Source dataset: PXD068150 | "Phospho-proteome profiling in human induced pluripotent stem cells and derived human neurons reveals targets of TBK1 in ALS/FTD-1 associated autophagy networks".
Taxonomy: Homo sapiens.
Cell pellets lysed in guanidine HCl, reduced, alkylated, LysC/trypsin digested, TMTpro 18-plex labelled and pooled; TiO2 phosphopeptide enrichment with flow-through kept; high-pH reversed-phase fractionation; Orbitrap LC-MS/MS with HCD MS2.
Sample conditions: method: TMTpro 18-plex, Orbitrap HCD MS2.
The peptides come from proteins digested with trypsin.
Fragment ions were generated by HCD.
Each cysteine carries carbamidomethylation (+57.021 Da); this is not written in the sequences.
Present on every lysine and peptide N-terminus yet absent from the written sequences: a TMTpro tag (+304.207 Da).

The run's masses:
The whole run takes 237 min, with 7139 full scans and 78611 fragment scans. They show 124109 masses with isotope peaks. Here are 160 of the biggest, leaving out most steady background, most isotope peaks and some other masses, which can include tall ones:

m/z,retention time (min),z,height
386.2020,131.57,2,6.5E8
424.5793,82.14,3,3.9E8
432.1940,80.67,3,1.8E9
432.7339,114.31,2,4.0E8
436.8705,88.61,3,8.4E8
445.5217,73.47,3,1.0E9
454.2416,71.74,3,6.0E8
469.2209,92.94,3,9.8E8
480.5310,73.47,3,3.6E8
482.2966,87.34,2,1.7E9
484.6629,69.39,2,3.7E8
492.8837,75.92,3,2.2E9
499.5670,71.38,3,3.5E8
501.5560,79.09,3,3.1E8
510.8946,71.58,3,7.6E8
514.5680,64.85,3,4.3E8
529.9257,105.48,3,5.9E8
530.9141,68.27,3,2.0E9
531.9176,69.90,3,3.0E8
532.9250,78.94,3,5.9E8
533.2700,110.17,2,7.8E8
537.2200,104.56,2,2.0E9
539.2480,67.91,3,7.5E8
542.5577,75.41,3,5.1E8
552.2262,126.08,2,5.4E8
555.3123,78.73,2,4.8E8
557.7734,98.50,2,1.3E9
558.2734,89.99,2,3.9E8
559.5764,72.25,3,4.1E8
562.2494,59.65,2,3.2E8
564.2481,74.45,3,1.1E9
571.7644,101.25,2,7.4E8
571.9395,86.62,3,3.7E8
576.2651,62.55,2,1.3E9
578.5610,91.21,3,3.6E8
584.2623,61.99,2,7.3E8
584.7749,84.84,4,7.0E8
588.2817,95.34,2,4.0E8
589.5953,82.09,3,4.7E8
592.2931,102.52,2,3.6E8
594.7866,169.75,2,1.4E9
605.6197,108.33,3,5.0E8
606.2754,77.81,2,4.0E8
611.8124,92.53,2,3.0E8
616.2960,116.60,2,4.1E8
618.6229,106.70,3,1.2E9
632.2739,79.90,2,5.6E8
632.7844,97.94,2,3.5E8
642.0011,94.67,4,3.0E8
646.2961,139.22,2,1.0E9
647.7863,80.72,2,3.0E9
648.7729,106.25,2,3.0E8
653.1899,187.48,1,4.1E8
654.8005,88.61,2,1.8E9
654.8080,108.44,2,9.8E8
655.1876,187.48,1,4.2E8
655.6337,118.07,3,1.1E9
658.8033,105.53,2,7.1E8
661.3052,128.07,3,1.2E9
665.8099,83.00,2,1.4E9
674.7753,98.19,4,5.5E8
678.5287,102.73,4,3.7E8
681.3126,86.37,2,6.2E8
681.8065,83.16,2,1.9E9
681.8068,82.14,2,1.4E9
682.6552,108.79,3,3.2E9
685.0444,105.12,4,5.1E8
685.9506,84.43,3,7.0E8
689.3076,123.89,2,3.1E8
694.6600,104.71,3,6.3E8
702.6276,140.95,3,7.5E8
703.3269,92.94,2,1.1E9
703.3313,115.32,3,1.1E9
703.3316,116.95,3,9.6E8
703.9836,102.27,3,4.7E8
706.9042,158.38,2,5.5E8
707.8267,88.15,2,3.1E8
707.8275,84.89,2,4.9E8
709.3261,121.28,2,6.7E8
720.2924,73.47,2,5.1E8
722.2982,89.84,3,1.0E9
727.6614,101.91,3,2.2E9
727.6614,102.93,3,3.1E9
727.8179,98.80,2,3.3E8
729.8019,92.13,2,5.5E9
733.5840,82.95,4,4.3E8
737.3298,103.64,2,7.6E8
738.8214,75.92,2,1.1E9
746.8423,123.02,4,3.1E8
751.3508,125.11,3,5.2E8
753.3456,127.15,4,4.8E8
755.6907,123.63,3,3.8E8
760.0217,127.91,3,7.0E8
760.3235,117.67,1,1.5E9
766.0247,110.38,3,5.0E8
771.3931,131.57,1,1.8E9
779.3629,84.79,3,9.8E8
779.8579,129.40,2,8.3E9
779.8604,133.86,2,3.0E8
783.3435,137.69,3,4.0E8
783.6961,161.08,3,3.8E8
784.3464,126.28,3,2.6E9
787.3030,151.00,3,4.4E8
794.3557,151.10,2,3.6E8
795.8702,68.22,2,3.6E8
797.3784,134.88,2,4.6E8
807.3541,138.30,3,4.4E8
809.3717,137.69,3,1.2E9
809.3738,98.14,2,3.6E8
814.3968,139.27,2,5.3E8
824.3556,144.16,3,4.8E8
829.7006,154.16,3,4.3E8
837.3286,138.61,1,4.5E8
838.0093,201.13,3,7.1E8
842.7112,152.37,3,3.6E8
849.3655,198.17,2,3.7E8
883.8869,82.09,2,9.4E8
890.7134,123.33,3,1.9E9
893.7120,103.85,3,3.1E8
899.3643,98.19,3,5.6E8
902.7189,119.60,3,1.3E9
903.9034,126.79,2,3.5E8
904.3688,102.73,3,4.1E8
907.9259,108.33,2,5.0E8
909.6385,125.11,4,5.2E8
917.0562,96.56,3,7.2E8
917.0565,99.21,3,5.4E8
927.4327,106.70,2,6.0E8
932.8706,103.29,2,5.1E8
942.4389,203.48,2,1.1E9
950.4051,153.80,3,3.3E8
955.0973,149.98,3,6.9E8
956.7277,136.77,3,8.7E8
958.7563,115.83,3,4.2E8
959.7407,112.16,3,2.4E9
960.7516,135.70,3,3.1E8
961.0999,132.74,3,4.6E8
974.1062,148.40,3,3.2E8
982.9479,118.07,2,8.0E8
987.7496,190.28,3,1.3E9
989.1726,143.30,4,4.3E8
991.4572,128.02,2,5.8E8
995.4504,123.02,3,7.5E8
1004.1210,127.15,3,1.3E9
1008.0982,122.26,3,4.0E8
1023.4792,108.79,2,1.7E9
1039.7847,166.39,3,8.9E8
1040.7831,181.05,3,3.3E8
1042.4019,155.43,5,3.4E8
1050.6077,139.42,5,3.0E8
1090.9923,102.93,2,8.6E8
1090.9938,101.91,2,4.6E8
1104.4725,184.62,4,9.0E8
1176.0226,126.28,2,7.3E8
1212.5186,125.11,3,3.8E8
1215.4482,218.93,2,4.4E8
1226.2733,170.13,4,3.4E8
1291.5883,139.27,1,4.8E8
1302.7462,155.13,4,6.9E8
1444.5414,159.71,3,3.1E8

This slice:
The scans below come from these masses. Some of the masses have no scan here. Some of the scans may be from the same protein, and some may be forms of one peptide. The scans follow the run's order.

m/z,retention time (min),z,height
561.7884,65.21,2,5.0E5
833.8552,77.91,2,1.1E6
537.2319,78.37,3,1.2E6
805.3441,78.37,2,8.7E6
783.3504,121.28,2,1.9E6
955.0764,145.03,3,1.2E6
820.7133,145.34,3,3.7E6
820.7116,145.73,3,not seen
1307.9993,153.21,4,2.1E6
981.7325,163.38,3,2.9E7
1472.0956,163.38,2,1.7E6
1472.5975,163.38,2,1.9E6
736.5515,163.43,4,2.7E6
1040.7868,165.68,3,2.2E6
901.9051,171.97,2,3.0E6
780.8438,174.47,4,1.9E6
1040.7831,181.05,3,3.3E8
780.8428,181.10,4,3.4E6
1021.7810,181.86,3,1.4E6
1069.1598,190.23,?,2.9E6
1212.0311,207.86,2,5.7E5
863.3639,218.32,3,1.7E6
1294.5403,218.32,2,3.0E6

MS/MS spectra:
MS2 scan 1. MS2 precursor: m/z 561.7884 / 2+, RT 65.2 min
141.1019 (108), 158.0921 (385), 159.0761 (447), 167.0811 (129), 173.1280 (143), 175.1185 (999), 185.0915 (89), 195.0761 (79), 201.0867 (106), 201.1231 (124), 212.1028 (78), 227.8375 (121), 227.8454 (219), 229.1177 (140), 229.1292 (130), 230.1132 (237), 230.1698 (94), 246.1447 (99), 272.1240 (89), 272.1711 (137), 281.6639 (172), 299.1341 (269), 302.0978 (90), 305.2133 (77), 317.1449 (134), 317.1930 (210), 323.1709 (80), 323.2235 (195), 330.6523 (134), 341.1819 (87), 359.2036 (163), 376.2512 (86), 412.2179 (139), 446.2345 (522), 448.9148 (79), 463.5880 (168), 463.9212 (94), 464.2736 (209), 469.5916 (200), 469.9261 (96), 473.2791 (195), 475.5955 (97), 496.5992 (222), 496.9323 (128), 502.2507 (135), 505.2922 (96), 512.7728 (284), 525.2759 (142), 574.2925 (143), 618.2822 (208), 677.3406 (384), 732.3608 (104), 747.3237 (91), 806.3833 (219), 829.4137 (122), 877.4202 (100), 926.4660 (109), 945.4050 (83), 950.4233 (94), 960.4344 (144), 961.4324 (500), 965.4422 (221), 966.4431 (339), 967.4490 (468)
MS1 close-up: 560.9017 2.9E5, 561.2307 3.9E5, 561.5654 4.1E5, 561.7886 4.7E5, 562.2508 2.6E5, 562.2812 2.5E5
Candidate: AEGDEAAR - high, 99%
From: Atlastin-2 (ATL2, Q8NHH9)
Labelled peaks: y1 (175.1185), y4 (446.2345), y1-17 (158.0921), b4 (677.3406), b5 (806.3833), y3 (317.1930), y6 (618.2822), y2-17 (229.1292), b6 (877.4202), b2 (505.2922), y7 (747.3237), internal EGD (302.0978), internal EAA (272.1240), b1 (376.2512), tag ion (305.2133)

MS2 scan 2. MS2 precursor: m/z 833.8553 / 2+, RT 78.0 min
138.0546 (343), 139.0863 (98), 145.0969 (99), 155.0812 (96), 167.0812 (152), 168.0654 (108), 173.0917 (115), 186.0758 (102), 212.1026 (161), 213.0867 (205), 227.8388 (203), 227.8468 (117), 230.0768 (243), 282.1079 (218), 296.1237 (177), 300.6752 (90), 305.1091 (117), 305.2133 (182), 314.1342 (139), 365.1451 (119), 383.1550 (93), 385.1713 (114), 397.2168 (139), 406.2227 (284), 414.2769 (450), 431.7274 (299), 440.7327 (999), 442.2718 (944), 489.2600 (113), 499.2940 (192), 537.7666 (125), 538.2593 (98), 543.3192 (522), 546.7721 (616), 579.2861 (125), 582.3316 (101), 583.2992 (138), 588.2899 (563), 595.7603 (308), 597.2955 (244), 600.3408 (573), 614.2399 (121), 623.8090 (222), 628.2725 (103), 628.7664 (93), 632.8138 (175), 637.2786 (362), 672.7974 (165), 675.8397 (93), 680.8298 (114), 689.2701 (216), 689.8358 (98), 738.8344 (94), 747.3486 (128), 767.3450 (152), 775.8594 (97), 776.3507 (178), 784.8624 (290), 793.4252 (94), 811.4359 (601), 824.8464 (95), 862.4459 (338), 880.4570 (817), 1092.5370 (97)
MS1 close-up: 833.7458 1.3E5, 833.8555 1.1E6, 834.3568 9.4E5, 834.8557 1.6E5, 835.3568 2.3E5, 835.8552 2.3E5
Candidate: HTGPNS(+79.97)PDTANDG - high, 99%
From: Heterogeneous nuclear ribonucleoprotein H (HNRNPH1, P31943) (or a close relative)
Labelled peaks: b6-98^2+ (440.7327), b1 (442.2718), b6-98 (880.4570), b8-98^2+ (546.7721), b5 (811.4359), b3 (600.3408), b2 (543.3192), a1 (414.2769), b9-18^2+ (637.2786), b8^2+ (595.7603), precursor-98^2+ (784.8624), b9-98^2+ (597.2955), internal ND (230.0768), y7 (689.2701), internal PD (213.0867), tag ion (305.2133), internal PDT-18 (296.1237), b10-98^2+ (632.8138), b10-18^2+ (672.7974), internal PN (212.1026), internal PDT (314.1342), b12-98^2+ (747.3486), internal PDTAND (614.2399), y3 (305.1091), internal TA (173.0917), internal PDTA (385.1713), b7-98^2+ (489.2600), b3-18 (582.3316), internal TA-28 (145.0969), b11-98^2+ (689.8358), b8-98 (1092.5370), internal GP (155.0812), precursor-18^2+ (824.8464), b5-18 (793.4252)

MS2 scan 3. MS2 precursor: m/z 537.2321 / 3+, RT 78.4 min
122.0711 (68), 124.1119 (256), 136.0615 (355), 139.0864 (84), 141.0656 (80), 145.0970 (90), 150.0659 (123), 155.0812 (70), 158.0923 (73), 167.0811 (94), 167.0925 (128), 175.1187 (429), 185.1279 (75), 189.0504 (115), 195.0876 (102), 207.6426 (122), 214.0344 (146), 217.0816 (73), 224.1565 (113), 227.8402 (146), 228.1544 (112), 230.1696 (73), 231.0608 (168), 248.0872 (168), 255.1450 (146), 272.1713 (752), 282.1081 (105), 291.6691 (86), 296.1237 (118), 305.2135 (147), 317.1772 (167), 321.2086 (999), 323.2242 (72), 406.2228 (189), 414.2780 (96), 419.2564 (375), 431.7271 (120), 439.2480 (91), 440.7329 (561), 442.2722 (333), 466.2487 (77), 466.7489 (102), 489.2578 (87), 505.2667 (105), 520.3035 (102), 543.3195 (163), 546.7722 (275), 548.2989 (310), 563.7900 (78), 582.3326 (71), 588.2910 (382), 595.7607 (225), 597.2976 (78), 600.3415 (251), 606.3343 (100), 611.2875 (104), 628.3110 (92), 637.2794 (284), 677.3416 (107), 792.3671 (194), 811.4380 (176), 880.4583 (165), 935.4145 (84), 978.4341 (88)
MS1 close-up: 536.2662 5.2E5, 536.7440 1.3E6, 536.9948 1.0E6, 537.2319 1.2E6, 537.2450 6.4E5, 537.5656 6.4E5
Relative to scan 2, the neutral mass is about 57.02 Da lighter. The peaks in common include that scan's b1, b2, b3, b5 and b8^2+. Moved by the same mass: scan 2's y3 to 248.0872 (y2 here).
Candidate: HTGPNS(+79.97)PDTAND - high, 99%
From: Heterogeneous nuclear ribonucleoprotein H (HNRNPH1, P31943) (or a close relative)
Labelled peaks: b6-98^2+ (440.7329), b1 (442.2722), b9-18^2+ (637.2794), b8-98^2+ (546.7722), b3 (600.3415), b8^2+ (595.7607), b5^2+ (406.2228), b5 (811.4380), y2 (248.0872), y2-17 (231.0608), b6-98 (880.4583), b2 (543.3195), tag ion (305.2135), a1 (414.2780), b6 (978.4341), b7-98^2+ (489.2578), b3-18^2+ (291.6691), b9-98^2+ (597.2976), b3-18 (582.3326)

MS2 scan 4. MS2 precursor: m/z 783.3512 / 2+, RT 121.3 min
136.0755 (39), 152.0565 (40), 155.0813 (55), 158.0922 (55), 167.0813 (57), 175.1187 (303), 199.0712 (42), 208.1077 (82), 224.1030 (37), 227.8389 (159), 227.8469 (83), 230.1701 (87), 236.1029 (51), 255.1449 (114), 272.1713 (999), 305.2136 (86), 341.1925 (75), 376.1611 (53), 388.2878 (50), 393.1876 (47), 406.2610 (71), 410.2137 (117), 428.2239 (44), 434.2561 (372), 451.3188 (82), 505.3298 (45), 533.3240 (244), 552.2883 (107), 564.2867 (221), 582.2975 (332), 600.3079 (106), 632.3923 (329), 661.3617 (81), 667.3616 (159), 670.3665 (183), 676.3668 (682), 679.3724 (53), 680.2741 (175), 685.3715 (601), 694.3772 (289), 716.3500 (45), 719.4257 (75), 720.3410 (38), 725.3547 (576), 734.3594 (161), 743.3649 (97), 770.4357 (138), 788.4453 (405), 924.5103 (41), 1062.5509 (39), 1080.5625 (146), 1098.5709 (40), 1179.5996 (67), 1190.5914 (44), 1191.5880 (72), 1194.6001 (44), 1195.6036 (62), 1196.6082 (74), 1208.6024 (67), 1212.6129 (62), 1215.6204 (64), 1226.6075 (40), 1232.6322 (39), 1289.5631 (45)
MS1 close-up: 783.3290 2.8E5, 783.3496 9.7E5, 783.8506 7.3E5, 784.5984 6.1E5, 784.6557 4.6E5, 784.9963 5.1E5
Candidate: EVVSS(+79.97)PGSS(+79.97)PR - fairly high, 95%
From: Striated muscle preferentially expressed protein kinase (SPEG, Q15772)
Labelled peaks: y2 (272.1713), b5-98 (788.4453), b1 (434.2561), y6-98 (582.2975), b3 (632.3923), y1 (175.1187), b2 (533.3240), y6 (680.2741), precursor-98^2+ (734.3594), y2-17 (255.1449), tag ion (305.2136), b4 (719.4257), y3-98 (341.1925), a1 (406.2610), y1-17 (158.0922), internal PG (155.0813), a2 (505.3298), y4-98 (428.2239)

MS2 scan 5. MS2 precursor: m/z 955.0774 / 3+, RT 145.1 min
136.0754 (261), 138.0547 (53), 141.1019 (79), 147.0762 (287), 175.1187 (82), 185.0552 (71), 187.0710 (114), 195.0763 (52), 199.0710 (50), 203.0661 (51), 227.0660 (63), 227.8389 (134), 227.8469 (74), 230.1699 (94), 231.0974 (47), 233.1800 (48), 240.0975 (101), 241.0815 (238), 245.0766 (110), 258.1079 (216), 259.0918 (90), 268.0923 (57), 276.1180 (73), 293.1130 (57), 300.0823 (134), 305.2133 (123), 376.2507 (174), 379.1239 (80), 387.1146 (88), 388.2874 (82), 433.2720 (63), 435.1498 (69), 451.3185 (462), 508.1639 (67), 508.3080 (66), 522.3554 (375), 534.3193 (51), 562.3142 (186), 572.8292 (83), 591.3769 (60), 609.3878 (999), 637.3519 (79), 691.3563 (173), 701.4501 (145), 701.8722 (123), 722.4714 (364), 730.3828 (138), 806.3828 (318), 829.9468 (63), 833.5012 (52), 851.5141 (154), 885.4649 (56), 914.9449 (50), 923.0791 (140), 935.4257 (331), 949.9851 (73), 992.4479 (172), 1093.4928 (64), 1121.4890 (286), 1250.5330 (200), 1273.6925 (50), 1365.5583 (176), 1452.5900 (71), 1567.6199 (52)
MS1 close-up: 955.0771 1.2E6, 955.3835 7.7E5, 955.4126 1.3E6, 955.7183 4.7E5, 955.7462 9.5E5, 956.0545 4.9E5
Candidate: AGEEDEGEEDSDS(+79.97)DYEISAK - fairly high, 90%; else AGEEDEGEEDSDSDY(+79.97)EISAK - very low, 5%
From: NBAS subunit of NRZ tethering complex (NBAS, A2RRP1)
Labelled peaks for the first candidate: y3 (609.3878), y1 (451.3185), y2 (522.3554), y4 (722.4714), b6 (935.4257), b5 (806.3828), b8 (1121.4890), Imm-Y (136.0754), internal EE-18 (241.0815), b9 (1250.5330), b3 (562.3142), b10 (1365.5583), b1 (376.2507), b4 (691.3563), b7 (992.4479), y5 (851.5141), tag ion (305.2133), internal GE (187.0710), internal ED (245.0766), internal EE (259.0918), internal DS-18 (185.0552), b11 (1452.5900), a8 (1093.4928), internal ED-18 (227.0660), b2 (433.2720), y3-18 (591.3769), internal YE (293.1130), y5-18 (833.5012), b12 (1567.6199), internal DS (203.0661), a3 (534.3193), internal EE-28 (231.0974)

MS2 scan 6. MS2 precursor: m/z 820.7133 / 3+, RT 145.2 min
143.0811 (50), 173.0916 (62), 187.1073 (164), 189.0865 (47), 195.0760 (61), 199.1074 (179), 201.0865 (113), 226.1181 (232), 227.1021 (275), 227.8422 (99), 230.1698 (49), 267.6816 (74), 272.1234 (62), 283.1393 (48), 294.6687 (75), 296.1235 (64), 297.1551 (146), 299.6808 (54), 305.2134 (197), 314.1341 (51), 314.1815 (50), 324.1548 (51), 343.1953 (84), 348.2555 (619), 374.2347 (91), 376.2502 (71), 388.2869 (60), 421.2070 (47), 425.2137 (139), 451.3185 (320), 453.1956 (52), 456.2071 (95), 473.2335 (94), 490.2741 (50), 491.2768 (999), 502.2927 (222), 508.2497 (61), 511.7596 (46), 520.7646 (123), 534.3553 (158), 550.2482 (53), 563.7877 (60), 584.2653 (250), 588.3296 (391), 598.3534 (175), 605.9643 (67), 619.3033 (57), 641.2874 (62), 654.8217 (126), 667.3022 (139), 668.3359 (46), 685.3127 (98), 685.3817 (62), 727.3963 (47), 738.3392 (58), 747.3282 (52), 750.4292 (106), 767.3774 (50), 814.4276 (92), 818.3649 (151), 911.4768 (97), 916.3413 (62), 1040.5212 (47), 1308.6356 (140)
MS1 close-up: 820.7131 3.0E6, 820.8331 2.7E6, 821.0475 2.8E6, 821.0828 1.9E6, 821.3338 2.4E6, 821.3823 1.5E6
Candidate: ADPPPEES(+79.97)QAPQAQTAAAEAP - fairly high, 90%
From: Protein Wiz (WIZ, O95785)
Labelled peaks: b2 (491.2768), a1 (348.2555), b3 (588.3296), tag ion (305.2134), y2 (187.1073), internal QAP (297.1551), b10-98 (1308.6356), internal QAPQ (425.2137), b6 (911.4768), b1 (376.2502), b4 (685.3817), internal AAE (272.1234), internal PPPEE (550.2482), internal PPEE (453.1956), internal PPE (324.1548), internal PPPE (421.2070), b7 (1040.5212)

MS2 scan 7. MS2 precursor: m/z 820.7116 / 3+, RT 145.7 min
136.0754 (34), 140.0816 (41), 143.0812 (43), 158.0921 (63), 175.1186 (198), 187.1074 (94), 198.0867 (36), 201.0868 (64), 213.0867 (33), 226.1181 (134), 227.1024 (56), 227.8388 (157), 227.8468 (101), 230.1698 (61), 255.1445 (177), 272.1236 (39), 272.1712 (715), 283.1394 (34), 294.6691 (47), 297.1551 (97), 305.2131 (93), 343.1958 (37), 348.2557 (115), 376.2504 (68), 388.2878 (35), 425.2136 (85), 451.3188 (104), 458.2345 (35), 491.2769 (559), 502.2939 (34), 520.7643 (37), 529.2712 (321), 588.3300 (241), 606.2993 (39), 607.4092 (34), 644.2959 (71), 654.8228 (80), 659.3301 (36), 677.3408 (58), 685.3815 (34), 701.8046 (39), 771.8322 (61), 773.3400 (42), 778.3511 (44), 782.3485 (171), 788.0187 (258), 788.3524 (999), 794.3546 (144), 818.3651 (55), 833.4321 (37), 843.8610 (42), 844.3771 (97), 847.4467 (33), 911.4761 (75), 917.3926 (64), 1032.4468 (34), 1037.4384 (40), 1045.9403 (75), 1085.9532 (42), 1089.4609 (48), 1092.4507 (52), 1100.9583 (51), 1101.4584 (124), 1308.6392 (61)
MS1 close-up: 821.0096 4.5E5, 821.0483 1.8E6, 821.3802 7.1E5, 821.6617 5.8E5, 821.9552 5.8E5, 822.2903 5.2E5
The same precursor as scan 6. The peaks in common include that scan's b1, b2, b3, b4, b6 and y2.
Candidate: ADPPPEES(+79.97)QAPQAQTAAAEAP - fairly high, 90%
From: Protein Wiz (WIZ, O95785)
Labelled peaks: b2 (491.2769), b3 (588.3300), a1 (348.2557), internal QAP (297.1551), y2 (187.1074), tag ion (305.2131), internal QAPQ (425.2136), b6 (911.4761), b1 (376.2504), b10-98 (1308.6392), internal AAE (272.1236), b4 (685.3815)

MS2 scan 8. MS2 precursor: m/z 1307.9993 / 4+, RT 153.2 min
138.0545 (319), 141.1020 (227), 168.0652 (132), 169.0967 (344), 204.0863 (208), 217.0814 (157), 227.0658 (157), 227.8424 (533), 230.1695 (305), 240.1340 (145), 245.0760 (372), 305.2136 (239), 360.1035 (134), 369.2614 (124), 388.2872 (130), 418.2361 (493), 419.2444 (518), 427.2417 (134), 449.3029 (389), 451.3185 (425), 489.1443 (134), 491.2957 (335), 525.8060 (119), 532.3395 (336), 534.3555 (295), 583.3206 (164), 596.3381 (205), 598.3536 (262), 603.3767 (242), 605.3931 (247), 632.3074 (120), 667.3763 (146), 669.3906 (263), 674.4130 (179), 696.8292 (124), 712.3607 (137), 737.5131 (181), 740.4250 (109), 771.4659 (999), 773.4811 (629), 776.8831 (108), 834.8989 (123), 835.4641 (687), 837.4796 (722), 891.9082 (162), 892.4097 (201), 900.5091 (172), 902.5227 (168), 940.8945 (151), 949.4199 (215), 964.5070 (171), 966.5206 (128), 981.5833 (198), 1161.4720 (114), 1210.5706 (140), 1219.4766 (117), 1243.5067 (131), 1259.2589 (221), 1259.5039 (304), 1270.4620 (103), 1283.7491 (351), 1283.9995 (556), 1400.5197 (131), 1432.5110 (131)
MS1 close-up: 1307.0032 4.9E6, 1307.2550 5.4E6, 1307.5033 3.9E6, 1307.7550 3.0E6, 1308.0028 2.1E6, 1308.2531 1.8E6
Candidate: QLGVAESESSGAPIDLLYELVKQ(+0.98)KGLPDAHLGLPPGLAK - very low, 35%; else QLGVAESESSGAPIDLLYELVKQKGLPDAHLGLPPGLAK picked at isotope +1 - very low, 25%; else EKVNEKPLGMAFVTFHNETITAIILKDFNVCK picked at isotope +1 - very low, 15%
From: Protein Wiz (WIZ, O95785), if the peptide is right
Labelled peaks for the first candidate: b5 (773.4811), y1 (451.3185), b3 (603.3767), tag ion (305.2136), b6 (902.5227)

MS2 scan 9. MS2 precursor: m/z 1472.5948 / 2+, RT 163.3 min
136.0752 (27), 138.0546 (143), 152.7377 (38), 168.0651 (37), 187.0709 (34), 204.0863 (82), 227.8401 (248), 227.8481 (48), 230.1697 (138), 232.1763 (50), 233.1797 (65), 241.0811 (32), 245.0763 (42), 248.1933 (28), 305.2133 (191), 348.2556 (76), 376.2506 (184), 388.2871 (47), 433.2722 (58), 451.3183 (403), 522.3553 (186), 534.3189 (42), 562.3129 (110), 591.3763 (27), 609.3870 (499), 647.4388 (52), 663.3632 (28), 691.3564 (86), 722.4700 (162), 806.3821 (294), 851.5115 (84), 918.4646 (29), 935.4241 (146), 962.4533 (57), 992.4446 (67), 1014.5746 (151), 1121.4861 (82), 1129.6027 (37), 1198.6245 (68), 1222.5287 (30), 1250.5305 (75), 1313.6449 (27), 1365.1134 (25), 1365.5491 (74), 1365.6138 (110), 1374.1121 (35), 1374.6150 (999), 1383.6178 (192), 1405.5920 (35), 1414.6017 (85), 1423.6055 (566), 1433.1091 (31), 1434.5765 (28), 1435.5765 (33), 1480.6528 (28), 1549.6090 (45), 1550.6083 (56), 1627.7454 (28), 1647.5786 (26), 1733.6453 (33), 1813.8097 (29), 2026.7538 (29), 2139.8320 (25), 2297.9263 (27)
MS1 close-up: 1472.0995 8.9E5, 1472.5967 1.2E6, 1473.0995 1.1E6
Candidate: AGEEDEGEEDS(+79.97)DS(+79.97)DYEISAK picked at isotope +1 - high, 99%
From: NBAS subunit of NRZ tethering complex (NBAS, A2RRP1)
Labelled peaks: y3 (609.3870), y1 (451.3183), b5 (806.3821), tag ion (305.2133), y2 (522.3553), b1 (376.2506), y4 (722.4700), y6 (1014.5746), b6 (935.4241), b3 (562.3129), b4 (691.3564), y5 (851.5115), b8 (1121.4861), a1 (348.2556), b9 (1250.5305), b10 (1365.5491), y8-98 (1198.6245), b7 (992.4446), b2 (433.2722), b12-98 isotope (1550.6083), b12-98 (1549.6090), a3 (534.3189), internal ED (245.0763), y7 (1129.6027), internal GE (187.0709), b11-98 isotope (1435.5765), a9 (1222.5287), y10-98 (1480.6528), a4 (663.3632), b11-98 (1434.5765), y3-18 (591.3763), Imm-Y (136.0752), y9-98 (1313.6449), b12 (1647.5786)

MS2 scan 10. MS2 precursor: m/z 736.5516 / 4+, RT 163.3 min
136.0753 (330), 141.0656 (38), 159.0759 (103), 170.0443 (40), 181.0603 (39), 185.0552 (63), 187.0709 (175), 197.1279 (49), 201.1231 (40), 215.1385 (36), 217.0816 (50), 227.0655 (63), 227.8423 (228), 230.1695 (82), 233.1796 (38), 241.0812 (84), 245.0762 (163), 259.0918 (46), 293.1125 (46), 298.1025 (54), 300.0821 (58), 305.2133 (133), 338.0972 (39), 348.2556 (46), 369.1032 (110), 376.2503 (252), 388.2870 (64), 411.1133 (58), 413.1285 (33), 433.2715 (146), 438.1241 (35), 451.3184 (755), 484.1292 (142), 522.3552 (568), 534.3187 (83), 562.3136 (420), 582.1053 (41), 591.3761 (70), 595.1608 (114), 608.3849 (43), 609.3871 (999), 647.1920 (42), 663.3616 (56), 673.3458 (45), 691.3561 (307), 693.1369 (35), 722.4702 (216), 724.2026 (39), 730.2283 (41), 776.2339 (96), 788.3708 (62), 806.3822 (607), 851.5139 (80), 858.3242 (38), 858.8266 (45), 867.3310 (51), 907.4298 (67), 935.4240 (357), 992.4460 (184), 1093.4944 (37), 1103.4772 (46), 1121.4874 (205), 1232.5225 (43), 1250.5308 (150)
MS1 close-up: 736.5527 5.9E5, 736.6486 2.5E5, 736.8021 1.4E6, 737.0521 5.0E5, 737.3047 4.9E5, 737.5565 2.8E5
Against scan 5, this peptide measures about 79.97 Da heavier. Shared peaks include scan 5's b7, b8, b9, y1, y2, y3, y4 and y5.
Candidate: AGEEDEGEEDS(+79.97)DS(+79.97)DYEISAK - low, 60%; else AGEEDEGEEDS(+79.97)DSDY(+79.97)EISAK - very low, 20%; else AGEEDEGEEDSDS(+79.97)DY(+79.97)EISAK - very low, 15%
From: NBAS subunit of NRZ tethering complex (NBAS, A2RRP1)
Labelled peaks for the first candidate: y3 (609.3871), y1 (451.3184), b5 (806.3822), y2 (522.3552), b3 (562.3136), b6 (935.4240), Imm-Y (136.0753), b4 (691.3561), b1 (376.2503), y4 (722.4702), b8 (1121.4874), b7 (992.4460), internal GE (187.0709), internal ED (245.0762), b9 (1250.5308), b2 (433.2715), tag ion (305.2133), internal SA (159.0759), internal EE-18 (241.0812), a3 (534.3187), y5 (851.5139), y3-18 (591.3761), a6 (907.4298), internal ED-18 (227.0655), b5-18 (788.3708), a4 (663.3616), internal ED-28 (217.0816), internal YE (293.1125), b8-18 (1103.4772), internal EE (259.0918), a1 (348.2556), b4-18 (673.3458), b9-18 (1232.5225), internal IS (201.1231), internal SA-18 (141.0656), a8 (1093.4944)

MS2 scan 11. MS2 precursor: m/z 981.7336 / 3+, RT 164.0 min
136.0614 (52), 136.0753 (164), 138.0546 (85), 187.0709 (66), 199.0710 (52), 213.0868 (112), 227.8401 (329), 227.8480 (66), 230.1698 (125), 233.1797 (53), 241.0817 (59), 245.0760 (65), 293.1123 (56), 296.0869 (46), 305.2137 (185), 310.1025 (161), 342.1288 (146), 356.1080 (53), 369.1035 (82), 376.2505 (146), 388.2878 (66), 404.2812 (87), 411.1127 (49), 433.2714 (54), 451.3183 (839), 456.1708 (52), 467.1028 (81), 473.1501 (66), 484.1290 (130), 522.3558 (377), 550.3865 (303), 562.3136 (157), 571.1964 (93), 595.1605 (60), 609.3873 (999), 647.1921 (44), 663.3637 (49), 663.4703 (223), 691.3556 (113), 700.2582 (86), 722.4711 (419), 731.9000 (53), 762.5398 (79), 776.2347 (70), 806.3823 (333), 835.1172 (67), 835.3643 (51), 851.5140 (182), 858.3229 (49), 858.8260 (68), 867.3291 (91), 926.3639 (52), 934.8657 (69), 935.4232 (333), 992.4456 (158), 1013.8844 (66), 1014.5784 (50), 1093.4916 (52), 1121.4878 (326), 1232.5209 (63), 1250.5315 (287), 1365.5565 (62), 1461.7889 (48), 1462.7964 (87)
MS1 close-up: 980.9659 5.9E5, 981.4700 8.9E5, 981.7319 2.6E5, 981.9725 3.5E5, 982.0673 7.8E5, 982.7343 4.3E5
Against scan 5, the neutral mass is about 79.97 Da heavier. Shared peaks include that scan's b8, b9, b10, y1, y2, y3, y4 and y5.
Candidate: AGEEDEGEEDS(+79.97)DS(+79.97)DYEISAK - fairly high, 90%
From: NBAS subunit of NRZ tethering complex (NBAS, A2RRP1)
Labelled peaks: y3 (609.3873), y1 (451.3183), y4 (722.4711), y2 (522.3558), b6 (935.4232), b5 (806.3823), b8 (1121.4878), b9 (1250.5315), tag ion (305.2137), y5 (851.5140), Imm-Y (136.0753), b7 (992.4456), b3 (562.3136), b1 (376.2505), b4 (691.3556), internal GE (187.0709), internal ED (245.0760), b9-18 (1232.5209), b10 (1365.5565), internal YE (293.1123), b2 (433.2714), a8 (1093.4916), y6 (1014.5784), a4 (663.3637)

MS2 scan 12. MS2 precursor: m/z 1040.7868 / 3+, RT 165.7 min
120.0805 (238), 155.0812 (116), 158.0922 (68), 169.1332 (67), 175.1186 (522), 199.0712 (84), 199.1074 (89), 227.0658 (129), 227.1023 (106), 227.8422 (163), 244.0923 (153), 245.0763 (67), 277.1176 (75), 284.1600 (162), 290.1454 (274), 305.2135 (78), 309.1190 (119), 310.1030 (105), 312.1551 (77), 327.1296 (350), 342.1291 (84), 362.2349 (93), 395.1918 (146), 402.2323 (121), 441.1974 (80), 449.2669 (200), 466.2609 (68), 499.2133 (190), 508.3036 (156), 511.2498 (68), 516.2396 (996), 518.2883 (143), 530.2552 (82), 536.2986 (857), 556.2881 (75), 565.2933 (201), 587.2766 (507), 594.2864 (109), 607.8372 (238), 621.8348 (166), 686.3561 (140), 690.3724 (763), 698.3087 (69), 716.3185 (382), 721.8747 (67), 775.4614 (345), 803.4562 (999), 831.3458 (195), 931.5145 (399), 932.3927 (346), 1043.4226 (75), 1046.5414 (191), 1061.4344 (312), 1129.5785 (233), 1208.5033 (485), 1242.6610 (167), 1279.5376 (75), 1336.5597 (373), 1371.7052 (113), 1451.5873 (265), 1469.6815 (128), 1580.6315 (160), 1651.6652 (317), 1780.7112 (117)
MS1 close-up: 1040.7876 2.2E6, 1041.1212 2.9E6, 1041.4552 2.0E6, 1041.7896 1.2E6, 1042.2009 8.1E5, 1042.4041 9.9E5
Candidate: GSSPGIQDT(+79.97)LEAEDGAFETDEAPEDR - high, 99%
From: WD repeat-containing protein 3 (WDR3, Q9UNX4)
Labelled peaks: b6 (803.4562), y4 (516.2396), b3 (536.2986), b5 (690.3724), y1 (175.1186), y5 (587.2766), y10 (1208.5033), b7 (931.5145), y6 (716.3185), y12 (1336.5597), y8 (932.3927), a6 (775.4614), y15 (1651.6652), y9 (1061.4344), y2 (290.1454), y13 (1451.5873), Imm-F (120.0805), b9-98 (1129.5785), b2 (449.2669), y7 (831.3458), b8 (1046.5414), y4-17 (499.2133), b10-98 (1242.6610), y14 (1580.6315), a3 (508.3036), internal QD (244.0923), b3-18 (518.2883), internal ED-18 (227.0658), b11 (1469.6815), y16 (1780.7112), internal PG (155.0812), b11-98 (1371.7052), internal PE (227.1023), b1 (362.2349), internal PE-28 (199.1074), internal PED (342.1291), tag ion (305.2135), internal FE (277.1176), y9-18 (1043.4226), y11 (1279.5376), y6-18 (698.3087), y1-17 (158.0922), internal PGIQD (511.2498), internal ED (245.0763)

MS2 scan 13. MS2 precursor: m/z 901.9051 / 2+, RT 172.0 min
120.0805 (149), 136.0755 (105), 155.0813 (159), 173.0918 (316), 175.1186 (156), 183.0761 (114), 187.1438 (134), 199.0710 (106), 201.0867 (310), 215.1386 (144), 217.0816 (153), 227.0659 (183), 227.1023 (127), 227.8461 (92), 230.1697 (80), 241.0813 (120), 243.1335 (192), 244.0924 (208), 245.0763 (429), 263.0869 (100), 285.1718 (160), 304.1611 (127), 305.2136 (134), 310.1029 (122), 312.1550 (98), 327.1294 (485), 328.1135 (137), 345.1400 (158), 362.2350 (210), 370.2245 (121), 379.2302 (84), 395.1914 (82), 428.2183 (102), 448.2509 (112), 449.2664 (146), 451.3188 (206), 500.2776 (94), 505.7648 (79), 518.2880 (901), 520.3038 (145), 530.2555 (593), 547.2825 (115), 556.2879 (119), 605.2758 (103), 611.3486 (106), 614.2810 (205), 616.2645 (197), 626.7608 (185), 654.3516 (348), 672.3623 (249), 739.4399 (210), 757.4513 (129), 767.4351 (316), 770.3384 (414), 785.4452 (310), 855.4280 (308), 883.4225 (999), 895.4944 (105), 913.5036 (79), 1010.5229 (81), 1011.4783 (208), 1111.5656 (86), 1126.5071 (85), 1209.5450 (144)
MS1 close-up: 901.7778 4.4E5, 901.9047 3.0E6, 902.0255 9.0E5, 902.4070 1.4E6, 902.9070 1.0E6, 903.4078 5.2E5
Relative to scan 12, the neutral mass is about 1317.54 Da lighter. The peaks in common include that scan's b1 and b2. Shifted by that mass: scan 12's y14 to 263.0869 (y2 here).
Candidate: GSS(+79.97)PGIQDTLEAED - high, 99%
From: WD repeat-containing protein 3 (WDR3, Q9UNX4)
Labelled peaks: b6 (883.4225), b3-98 (518.2880), internal QDT-18 (327.1294), y2-18 (245.0763), b5 (770.3384), b6-98 (785.4452), a6 (855.4280), b5-98 (672.3623), b1 (362.2350), b7 (1011.4783), b3 (616.2645), internal QDT (345.1400), b2 (449.2664), b9-18 (1209.5450), tag ion (305.2136), y2 (263.0869), b8 (1126.5071), b7-98 (913.5036)

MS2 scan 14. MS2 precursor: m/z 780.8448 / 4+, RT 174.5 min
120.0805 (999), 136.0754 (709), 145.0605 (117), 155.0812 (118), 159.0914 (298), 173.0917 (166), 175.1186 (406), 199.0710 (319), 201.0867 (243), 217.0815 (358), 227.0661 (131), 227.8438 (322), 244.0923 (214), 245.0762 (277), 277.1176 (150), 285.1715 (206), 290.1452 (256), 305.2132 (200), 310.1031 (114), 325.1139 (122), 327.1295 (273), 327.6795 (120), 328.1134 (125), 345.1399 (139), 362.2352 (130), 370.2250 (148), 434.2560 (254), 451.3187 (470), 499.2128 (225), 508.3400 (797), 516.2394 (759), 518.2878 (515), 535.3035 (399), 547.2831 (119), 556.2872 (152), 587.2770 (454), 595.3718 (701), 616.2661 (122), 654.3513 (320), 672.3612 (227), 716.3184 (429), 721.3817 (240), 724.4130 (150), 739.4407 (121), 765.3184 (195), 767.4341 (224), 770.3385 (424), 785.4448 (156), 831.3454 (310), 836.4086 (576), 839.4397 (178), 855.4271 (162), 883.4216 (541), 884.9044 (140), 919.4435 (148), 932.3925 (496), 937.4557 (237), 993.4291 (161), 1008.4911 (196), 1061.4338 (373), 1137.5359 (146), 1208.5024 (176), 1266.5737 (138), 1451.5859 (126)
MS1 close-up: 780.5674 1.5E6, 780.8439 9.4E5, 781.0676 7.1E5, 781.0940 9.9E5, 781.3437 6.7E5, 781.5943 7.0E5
Same neutral mass as scan 12, at another charge, but 9 min later. A modification may sit on another residue here, which would move the fragments between the two sites. Recurring here: scan 12's y4, y5, y6, y7, y8, y9, y10 and y13.
Candidate: GSS(+79.97)PGIQDTLEAEDGAFETDEAPEDR - medium, 70%; else GS(+79.97)SPGIQDTLEAEDGAFETDEAPEDR - very low, 25%
From: WD repeat-containing protein 3 (WDR3, Q9UNX4)
Labelled peaks for the first candidate: Imm-F (120.0805), y4 (516.2394), b6 (883.4216), b3-98 (518.2878), y8 (932.3925), y5 (587.2770), y6 (716.3184), b5 (770.3385), y1 (175.1186), y9 (1061.4338), y7 (831.3454), internal QDT-18 (327.1295), y2 (290.1452), b5-98 (672.3612), y4-17 (499.2128), internal DGA (244.0923), tag ion (305.2132), y10 (1208.5024), a6 (855.4271), b6-98 (785.4448), internal QDT (345.1399), b1 (362.2352), y13 (1451.5859), b3 (616.2661)

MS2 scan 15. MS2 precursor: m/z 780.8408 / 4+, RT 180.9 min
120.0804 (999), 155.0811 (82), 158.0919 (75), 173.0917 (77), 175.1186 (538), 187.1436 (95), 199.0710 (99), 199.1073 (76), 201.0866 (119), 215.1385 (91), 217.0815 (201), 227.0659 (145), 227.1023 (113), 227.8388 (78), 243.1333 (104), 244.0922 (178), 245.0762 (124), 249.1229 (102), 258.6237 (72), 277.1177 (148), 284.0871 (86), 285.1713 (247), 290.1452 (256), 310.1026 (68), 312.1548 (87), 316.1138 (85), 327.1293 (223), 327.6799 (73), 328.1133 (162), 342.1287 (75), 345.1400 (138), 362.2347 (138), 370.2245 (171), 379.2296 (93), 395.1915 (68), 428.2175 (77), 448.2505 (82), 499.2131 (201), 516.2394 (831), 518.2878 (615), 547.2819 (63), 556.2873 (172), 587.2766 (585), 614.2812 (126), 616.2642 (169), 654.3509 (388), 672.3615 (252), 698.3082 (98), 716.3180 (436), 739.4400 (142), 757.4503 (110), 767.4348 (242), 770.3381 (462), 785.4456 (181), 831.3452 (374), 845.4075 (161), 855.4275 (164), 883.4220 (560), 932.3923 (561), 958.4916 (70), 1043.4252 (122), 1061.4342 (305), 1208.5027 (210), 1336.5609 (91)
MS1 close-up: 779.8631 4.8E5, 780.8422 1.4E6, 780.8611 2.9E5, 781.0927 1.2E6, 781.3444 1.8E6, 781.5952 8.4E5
The same neutral mass as scan 12, at another charge, but 15 min later. A modification may sit on another residue here, which would move the fragments between the two sites. Recurring here: that scan's y4, y5, y6, y7, y8, y9, y10 and y12.
Candidate: GSS(+79.97)PGIQDTLEAEDGAFETDEAPEDR - medium, 70%; else GS(+79.97)SPGIQDTLEAEDGAFETDEAPEDR - very low, 30%
From: WD repeat-containing protein 3 (WDR3, Q9UNX4)
Labelled peaks for the first candidate: Imm-F (120.0804), y4 (516.2394), b3-98 (518.2878), y5 (587.2766), y8 (932.3923), b6 (883.4220), y1 (175.1186), b5 (770.3381), y6 (716.3180), y7 (831.3452), y9 (1061.4342), y2 (290.1452), b5-98 (672.3615), internal QDT-18 (327.1293), y10 (1208.5027), internal DT (217.0815), y4-17 (499.2131), b6-98 (785.4456), internal QD (244.0922), b3 (616.2642), a6 (855.4275), internal FE (277.1177), internal ED-18 (227.0659), b1 (362.2347), internal QDT (345.1400), internal ED (245.0762), y9-18 (1043.4252), internal EA (201.0866), internal PE (227.1023), internal LE (243.1333), internal FE-28 (249.1229), internal DT-18 (199.0710), y6-18 (698.3082), internal TL-28 (187.1436), y12 (1336.5609), internal TL (215.1385), internal AED (316.1138), internal PG (155.0811), internal EA-28 (173.0917), internal PE-28 (199.1073), y1-17 (158.0919), internal PED (342.1287), y4^2+ (258.6237)

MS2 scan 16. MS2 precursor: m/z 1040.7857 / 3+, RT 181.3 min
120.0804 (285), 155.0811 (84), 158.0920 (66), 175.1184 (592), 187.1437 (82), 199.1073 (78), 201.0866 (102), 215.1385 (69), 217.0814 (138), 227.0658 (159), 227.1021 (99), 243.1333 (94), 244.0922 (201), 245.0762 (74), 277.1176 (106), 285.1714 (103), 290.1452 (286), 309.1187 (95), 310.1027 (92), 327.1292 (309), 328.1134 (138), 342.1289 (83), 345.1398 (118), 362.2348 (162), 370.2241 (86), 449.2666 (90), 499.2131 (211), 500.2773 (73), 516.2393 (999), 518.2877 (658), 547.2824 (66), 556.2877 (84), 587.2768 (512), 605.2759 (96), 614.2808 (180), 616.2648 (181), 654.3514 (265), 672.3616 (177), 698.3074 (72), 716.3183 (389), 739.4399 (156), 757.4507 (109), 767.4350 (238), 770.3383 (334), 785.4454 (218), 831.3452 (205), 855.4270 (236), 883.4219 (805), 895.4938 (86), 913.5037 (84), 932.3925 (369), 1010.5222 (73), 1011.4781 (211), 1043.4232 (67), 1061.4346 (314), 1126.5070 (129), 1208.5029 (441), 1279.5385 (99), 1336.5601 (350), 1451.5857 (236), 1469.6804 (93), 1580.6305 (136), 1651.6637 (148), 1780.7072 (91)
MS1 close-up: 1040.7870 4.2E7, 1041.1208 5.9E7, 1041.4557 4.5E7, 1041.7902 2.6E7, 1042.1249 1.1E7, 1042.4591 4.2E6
Same precursor as scan 12, but 16 min later. A modification may sit on another residue here, which would move the fragments between the two sites. Shared peaks include scan 12's y9, y10, y11, y12, y13, y14, y15 and y16.
Candidate: GSS(+79.97)PGIQDTLEAEDGAFETDEAPEDR - high, 98%
From: WD repeat-containing protein 3 (WDR3, Q9UNX4)
Labelled peaks: y4 (516.2393), b6 (883.4219), b3-98 (518.2877), y1 (175.1184), y5 (587.2768), y10 (1208.5029), y6 (716.3183), y8 (932.3925), y12 (1336.5601), b5 (770.3383), y9 (1061.4346), internal QDT-18 (327.1292), y2 (290.1452), Imm-F (120.0804), a6 (855.4270), y13 (1451.5857), b6-98 (785.4454), b7 (1011.4781), y4-17 (499.2131), y7 (831.3452), internal QD (244.0922), b3 (616.2648), b5-98 (672.3616), b1 (362.2348), internal ED-18 (227.0658), y15 (1651.6637), internal DT (217.0814), y14 (1580.6305), b8 (1126.5070), internal QDT (345.1398), internal FE (277.1176), internal EA (201.0866), y11 (1279.5385), internal PE (227.1021), internal LE (243.1333), b11 (1469.6804), y16 (1780.7072), b2 (449.2666), internal PG (155.0811), b7-98 (913.5037), internal PED (342.1289), internal TL-28 (187.1437), internal PE-28 (199.1073), internal ED (245.0762), y6-18 (698.3074), internal TL (215.1385), y9-18 (1043.4232), y1-17 (158.0920)

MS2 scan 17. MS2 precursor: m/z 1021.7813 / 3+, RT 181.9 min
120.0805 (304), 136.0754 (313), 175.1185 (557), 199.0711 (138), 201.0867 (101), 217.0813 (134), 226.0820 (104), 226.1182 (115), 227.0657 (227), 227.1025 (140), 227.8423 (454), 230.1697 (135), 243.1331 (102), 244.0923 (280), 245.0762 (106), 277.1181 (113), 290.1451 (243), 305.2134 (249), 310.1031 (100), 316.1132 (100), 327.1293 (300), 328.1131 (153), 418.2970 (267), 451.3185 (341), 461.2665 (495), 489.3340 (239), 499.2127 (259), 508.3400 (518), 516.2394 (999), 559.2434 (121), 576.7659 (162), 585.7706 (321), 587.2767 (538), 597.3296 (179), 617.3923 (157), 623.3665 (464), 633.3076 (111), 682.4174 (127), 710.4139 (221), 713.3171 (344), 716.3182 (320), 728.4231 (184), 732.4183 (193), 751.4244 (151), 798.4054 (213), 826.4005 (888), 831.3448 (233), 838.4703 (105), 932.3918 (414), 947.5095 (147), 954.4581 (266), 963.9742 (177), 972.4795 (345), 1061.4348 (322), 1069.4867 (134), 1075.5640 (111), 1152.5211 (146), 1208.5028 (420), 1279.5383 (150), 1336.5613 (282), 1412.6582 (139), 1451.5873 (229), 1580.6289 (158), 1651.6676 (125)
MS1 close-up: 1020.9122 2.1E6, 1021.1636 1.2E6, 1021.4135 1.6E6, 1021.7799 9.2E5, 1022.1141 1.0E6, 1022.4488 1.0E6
Compared with scan 16, this peptide measures about 57.01 Da lighter. Recurring here: that scan's y8, y9, y10, y11, y12, y13, y14 and y15. Shifted by that mass: that scan's b3 to 559.2434 (b2 here), b5 to 713.3171 (b4 here), b6 to 826.4005 (b5 here), b7 to 954.4581 (b6 here), b8 to 1069.4867 (b7 here).
Candidate: SS(+79.97)PGIQDTLEAEDGAFETDEAPEDR - fairly high, 85%; else S(+79.97)SPGIQDTLEAEDGAFETDEAPEDR - very low, 10%
From: WD repeat-containing protein 3 (WDR3, Q9UNX4)
Labelled peaks for the first candidate: y4 (516.2394), b5 (826.4005), y1 (175.1185), y5 (587.2767), b2-98 (461.2665), y10 (1208.5028), y8 (932.3918), b4 (713.3171), y9 (1061.4348), y6 (716.3182), Imm-F (120.0805), y12 (1336.5613), internal QD (244.0923), b6 (954.4581), y4-17 (499.2127), tag ion (305.2134), y2 (290.1451), y7 (831.3448), y13 (1451.5873), internal ED-18 (227.0657), a5 (798.4054), b5-98 (728.4231), y14 (1580.6289), y11 (1279.5383), b8-18 (1152.5211), internal PE (227.1025), b10 (1412.6582), internal DT-18 (199.0711), internal DT (217.0813), b7 (1069.4867), y15 (1651.6676), b2 (559.2434), internal FE (277.1181), internal ED (245.0762), internal LE (243.1331), internal EA (201.0867), internal AED (316.1132)

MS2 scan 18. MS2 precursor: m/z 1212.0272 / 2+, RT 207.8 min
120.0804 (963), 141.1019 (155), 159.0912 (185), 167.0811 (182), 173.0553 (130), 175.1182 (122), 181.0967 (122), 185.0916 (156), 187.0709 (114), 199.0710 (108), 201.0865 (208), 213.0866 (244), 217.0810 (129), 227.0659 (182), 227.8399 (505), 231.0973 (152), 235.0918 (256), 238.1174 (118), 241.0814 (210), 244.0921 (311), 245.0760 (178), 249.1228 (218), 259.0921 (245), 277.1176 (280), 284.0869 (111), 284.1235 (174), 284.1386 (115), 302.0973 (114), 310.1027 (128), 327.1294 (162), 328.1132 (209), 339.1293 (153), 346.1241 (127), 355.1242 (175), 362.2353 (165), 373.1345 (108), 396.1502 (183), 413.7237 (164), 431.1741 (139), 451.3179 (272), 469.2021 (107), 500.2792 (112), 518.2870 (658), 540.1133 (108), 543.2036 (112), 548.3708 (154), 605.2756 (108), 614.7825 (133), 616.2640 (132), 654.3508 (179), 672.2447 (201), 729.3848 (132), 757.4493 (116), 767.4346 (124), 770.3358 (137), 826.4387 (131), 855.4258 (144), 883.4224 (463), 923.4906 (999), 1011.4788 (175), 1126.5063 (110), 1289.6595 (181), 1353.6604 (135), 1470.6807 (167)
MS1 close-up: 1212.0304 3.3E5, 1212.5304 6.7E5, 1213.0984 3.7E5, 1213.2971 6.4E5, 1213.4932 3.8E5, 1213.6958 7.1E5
Relative to scan 13, the neutral mass is about 620.24 Da heavier. The peaks in common include that scan's b1, b3, b5, b6, b7 and b8.
Candidate: GSS(+79.97)PGIQDTLEAEDGAFETD - medium, 75%; else GS(+79.97)SPGIQDTLEAEDGAFETD - very low, 10%
From: WD repeat-containing protein 3 (WDR3, Q9UNX4)
Labelled peaks for the first candidate: Imm-F (120.0804), b3-98 (518.2870), b6 (883.4224), internal DGA (244.0921), y2 (235.0918), b7 (1011.4788), b1 (362.2353), a6 (855.4258), b5 (770.3358), b3 (616.2640), y2-18 (217.0810), y3-18 (346.1241), internal EDG (302.0973), internal EDG-18 (284.0869), b8 (1126.5063), internal AEDG (373.1345)

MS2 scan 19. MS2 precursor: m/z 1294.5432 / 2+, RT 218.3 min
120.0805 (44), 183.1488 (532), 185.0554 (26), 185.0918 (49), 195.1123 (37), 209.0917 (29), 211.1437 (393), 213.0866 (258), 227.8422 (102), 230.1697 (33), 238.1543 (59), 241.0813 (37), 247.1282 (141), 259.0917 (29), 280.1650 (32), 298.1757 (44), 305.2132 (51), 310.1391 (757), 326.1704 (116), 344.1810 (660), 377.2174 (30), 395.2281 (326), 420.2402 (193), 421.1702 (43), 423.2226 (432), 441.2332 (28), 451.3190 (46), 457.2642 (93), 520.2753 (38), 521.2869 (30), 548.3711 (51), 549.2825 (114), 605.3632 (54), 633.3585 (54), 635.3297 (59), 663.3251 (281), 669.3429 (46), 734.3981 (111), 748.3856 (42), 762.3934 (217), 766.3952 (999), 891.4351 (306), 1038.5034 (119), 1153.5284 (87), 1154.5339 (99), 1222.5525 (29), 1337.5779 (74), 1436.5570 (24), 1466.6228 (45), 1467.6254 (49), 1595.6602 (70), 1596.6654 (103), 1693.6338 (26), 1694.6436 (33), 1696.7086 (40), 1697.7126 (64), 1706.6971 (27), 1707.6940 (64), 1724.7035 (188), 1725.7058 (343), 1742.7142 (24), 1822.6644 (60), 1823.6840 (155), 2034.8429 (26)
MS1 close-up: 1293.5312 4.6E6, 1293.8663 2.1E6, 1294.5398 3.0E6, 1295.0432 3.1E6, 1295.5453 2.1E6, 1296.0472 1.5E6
Candidate: DENVEFDS(+79.97)DEEEPPDLPLD - high, 99%
From: Sodium channel modifier 1 (SCNM1, Q9BWG6)
Labelled peaks: y7 (766.3952), internal PPD (310.1391), y3 (344.1810), internal LP-28 (183.1488), internal PPDL (423.2226), internal LP (211.1437), b12-98 isotope (1725.7058), b5 (891.4351), b3 (663.3251), internal PD (213.0866), b4 (762.3934), b1 (420.2402), b12-98 (1724.7035), y2 (247.1282), b6 (1038.5034), y3-18 (326.1704), b2 (549.2825), a4 (734.3981), b11-98 isotope (1596.6654), b7 isotope (1154.5339), y4 (457.2642), b7 (1153.5284), b9-98 (1337.5779), b11-98 (1595.6602), a3 (635.3297), internal PPDLPL (633.3585), tag ion (305.2132), internal PD-28 (185.0918), b10-98 isotope (1467.6254), y6 (669.3429), b10-98 (1466.6228), Imm-F (120.0805), y7-18 (748.3856), internal PPDLP (520.2753), internal PP (195.1123), internal EE-18 (241.0813), b11 isotope (1694.6436), a2 (521.2869), b8-98 (1222.5525), internal EE (259.0917), b11 (1693.6338)

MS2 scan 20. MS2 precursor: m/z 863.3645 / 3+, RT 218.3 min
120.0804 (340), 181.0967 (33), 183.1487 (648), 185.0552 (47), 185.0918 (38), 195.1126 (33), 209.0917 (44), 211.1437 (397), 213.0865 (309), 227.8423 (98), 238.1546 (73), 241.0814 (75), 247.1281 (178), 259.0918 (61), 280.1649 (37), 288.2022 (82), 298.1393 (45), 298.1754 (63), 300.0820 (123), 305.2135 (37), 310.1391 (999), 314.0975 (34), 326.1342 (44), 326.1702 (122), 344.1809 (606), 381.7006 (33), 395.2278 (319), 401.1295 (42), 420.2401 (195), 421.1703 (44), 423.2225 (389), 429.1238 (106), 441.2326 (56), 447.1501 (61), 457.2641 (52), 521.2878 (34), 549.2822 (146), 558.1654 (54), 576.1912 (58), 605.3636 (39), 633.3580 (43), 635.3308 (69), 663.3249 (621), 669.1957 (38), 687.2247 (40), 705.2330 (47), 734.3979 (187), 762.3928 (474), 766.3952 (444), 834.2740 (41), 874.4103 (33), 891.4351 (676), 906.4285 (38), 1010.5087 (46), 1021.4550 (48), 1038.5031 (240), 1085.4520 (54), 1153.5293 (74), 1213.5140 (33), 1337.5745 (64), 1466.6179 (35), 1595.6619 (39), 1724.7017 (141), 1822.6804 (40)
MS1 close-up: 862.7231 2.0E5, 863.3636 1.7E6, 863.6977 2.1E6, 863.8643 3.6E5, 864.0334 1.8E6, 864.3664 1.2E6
The same neutral mass as scan 19, at another charge and at about the same time. Shared peaks include scan 19's b4, b5, b6, b7, y2, y3, y4 and y7.
Candidate: DENVEFDS(+79.97)DEEEPPDLPLD - high, 98%
From: Sodium channel modifier 1 (SCNM1, Q9BWG6)
Labelled peaks: internal PPD (310.1391), b5 (891.4351), internal LP-28 (183.1487), b3 (663.3249), y3 (344.1809), b4 (762.3928), y7 (766.3952), internal LP (211.1437), internal PPDL (423.2225), Imm-F (120.0804), internal PD (213.0865), b6 (1038.5031), b1 (420.2401), a4 (734.3979), y2 (247.1281), b2 (549.2822), b12-98 (1724.7017), y3-18 (326.1702), internal EE-18 (241.0814), b7 (1153.5293), a3 (635.3308), b9-98 (1337.5745), internal EE (259.0918), y4 (457.2641), a6 (1010.5087), internal PPDLPL (633.3580), b12 (1822.6804), b11-98 (1595.6619), internal PD-28 (185.0918), tag ion (305.2135), b10-98 (1466.6179), a2 (521.2878), internal PP (195.1126), b5-17 (874.4103)

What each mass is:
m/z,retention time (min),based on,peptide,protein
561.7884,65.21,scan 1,AEGDEAAR,ATL2
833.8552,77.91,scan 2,HTGPNS(+79.97)PDTANDG,HNRNPH1 (or a close relative)
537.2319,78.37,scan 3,HTGPNS(+79.97)PDTAND,HNRNPH1 (or a close relative)
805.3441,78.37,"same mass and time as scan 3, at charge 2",HTGPNS(+79.97)PDTAND,HNRNPH1 (or a close relative)
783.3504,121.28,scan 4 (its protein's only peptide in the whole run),EVVSS(+79.97)PGSS(+79.97)PR,SPEG (rests on one peptide)
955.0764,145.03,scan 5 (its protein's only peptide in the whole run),AGEEDEGEEDSDS(+79.97)DYEISAK (site uncertain),NBAS (rests on one peptide)
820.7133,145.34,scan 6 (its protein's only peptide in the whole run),ADPPPEES(+79.97)QAPQAQTAAAEAP,WIZ (rests on one peptide)
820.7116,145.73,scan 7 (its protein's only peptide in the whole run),ADPPPEES(+79.97)QAPQAQTAAAEAP,WIZ (rests on one peptide)
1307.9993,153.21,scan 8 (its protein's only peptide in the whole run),QLGVAESESSGAPIDLLYELVKQ(+0.98)KGLPDAHLGLPPGLAK (only a guess),"WIZ, if the peptide is right (rests on one peptide)"
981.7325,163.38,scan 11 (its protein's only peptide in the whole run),AGEEDEGEEDS(+79.97)DS(+79.97)DYEISAK,NBAS (rests on one peptide)
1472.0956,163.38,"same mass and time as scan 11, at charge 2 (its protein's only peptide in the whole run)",AGEEDEGEEDS(+79.97)DS(+79.97)DYEISAK,NBAS (rests on one peptide)
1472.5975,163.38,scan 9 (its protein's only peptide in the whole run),AGEEDEGEEDS(+79.97)DS(+79.97)DYEISAK picked at isotope +1,NBAS (rests on one peptide)
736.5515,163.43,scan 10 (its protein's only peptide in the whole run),AGEEDEGEEDS(+79.97)DS(+79.97)DYEISAK (site uncertain),NBAS (rests on one peptide)
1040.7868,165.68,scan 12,GSSPGIQDT(+79.97)LEAEDGAFETDEAPEDR,WDR3
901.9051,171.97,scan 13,GSS(+79.97)PGIQDTLEAED,WDR3
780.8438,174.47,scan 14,GSS(+79.97)PGIQDTLEAEDGAFETDEAPEDR (site uncertain),WDR3
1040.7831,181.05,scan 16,GSS(+79.97)PGIQDTLEAEDGAFETDEAPEDR,WDR3
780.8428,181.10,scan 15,GSS(+79.97)PGIQDTLEAEDGAFETDEAPEDR (site uncertain),WDR3
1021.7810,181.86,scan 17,SS(+79.97)PGIQDTLEAEDGAFETDEAPEDR (site uncertain),WDR3
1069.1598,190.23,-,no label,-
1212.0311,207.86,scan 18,GSS(+79.97)PGIQDTLEAEDGAFETD (site uncertain),WDR3
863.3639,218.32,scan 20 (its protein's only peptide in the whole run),DENVEFDS(+79.97)DEEEPPDLPLD,SCNM1 (rests on one peptide)
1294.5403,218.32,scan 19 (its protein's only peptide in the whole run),DENVEFDS(+79.97)DEEEPPDLPLD,SCNM1 (rests on one peptide)

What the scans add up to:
- Scans 2 and 3: 2 peptides of Heterogeneous nuclear ribonucleoprotein H (HNRNPH1, P31943). These scans cover residues 99-111 of its 449 residues. Each could also come from a close relative.
- Scans 12, 13, 14, 15, 16, 17 and 18: 4 peptides of WD repeat-containing protein 3 (WDR3, Q9UNX4). These scans cover residues 239-264 of its 943 residues.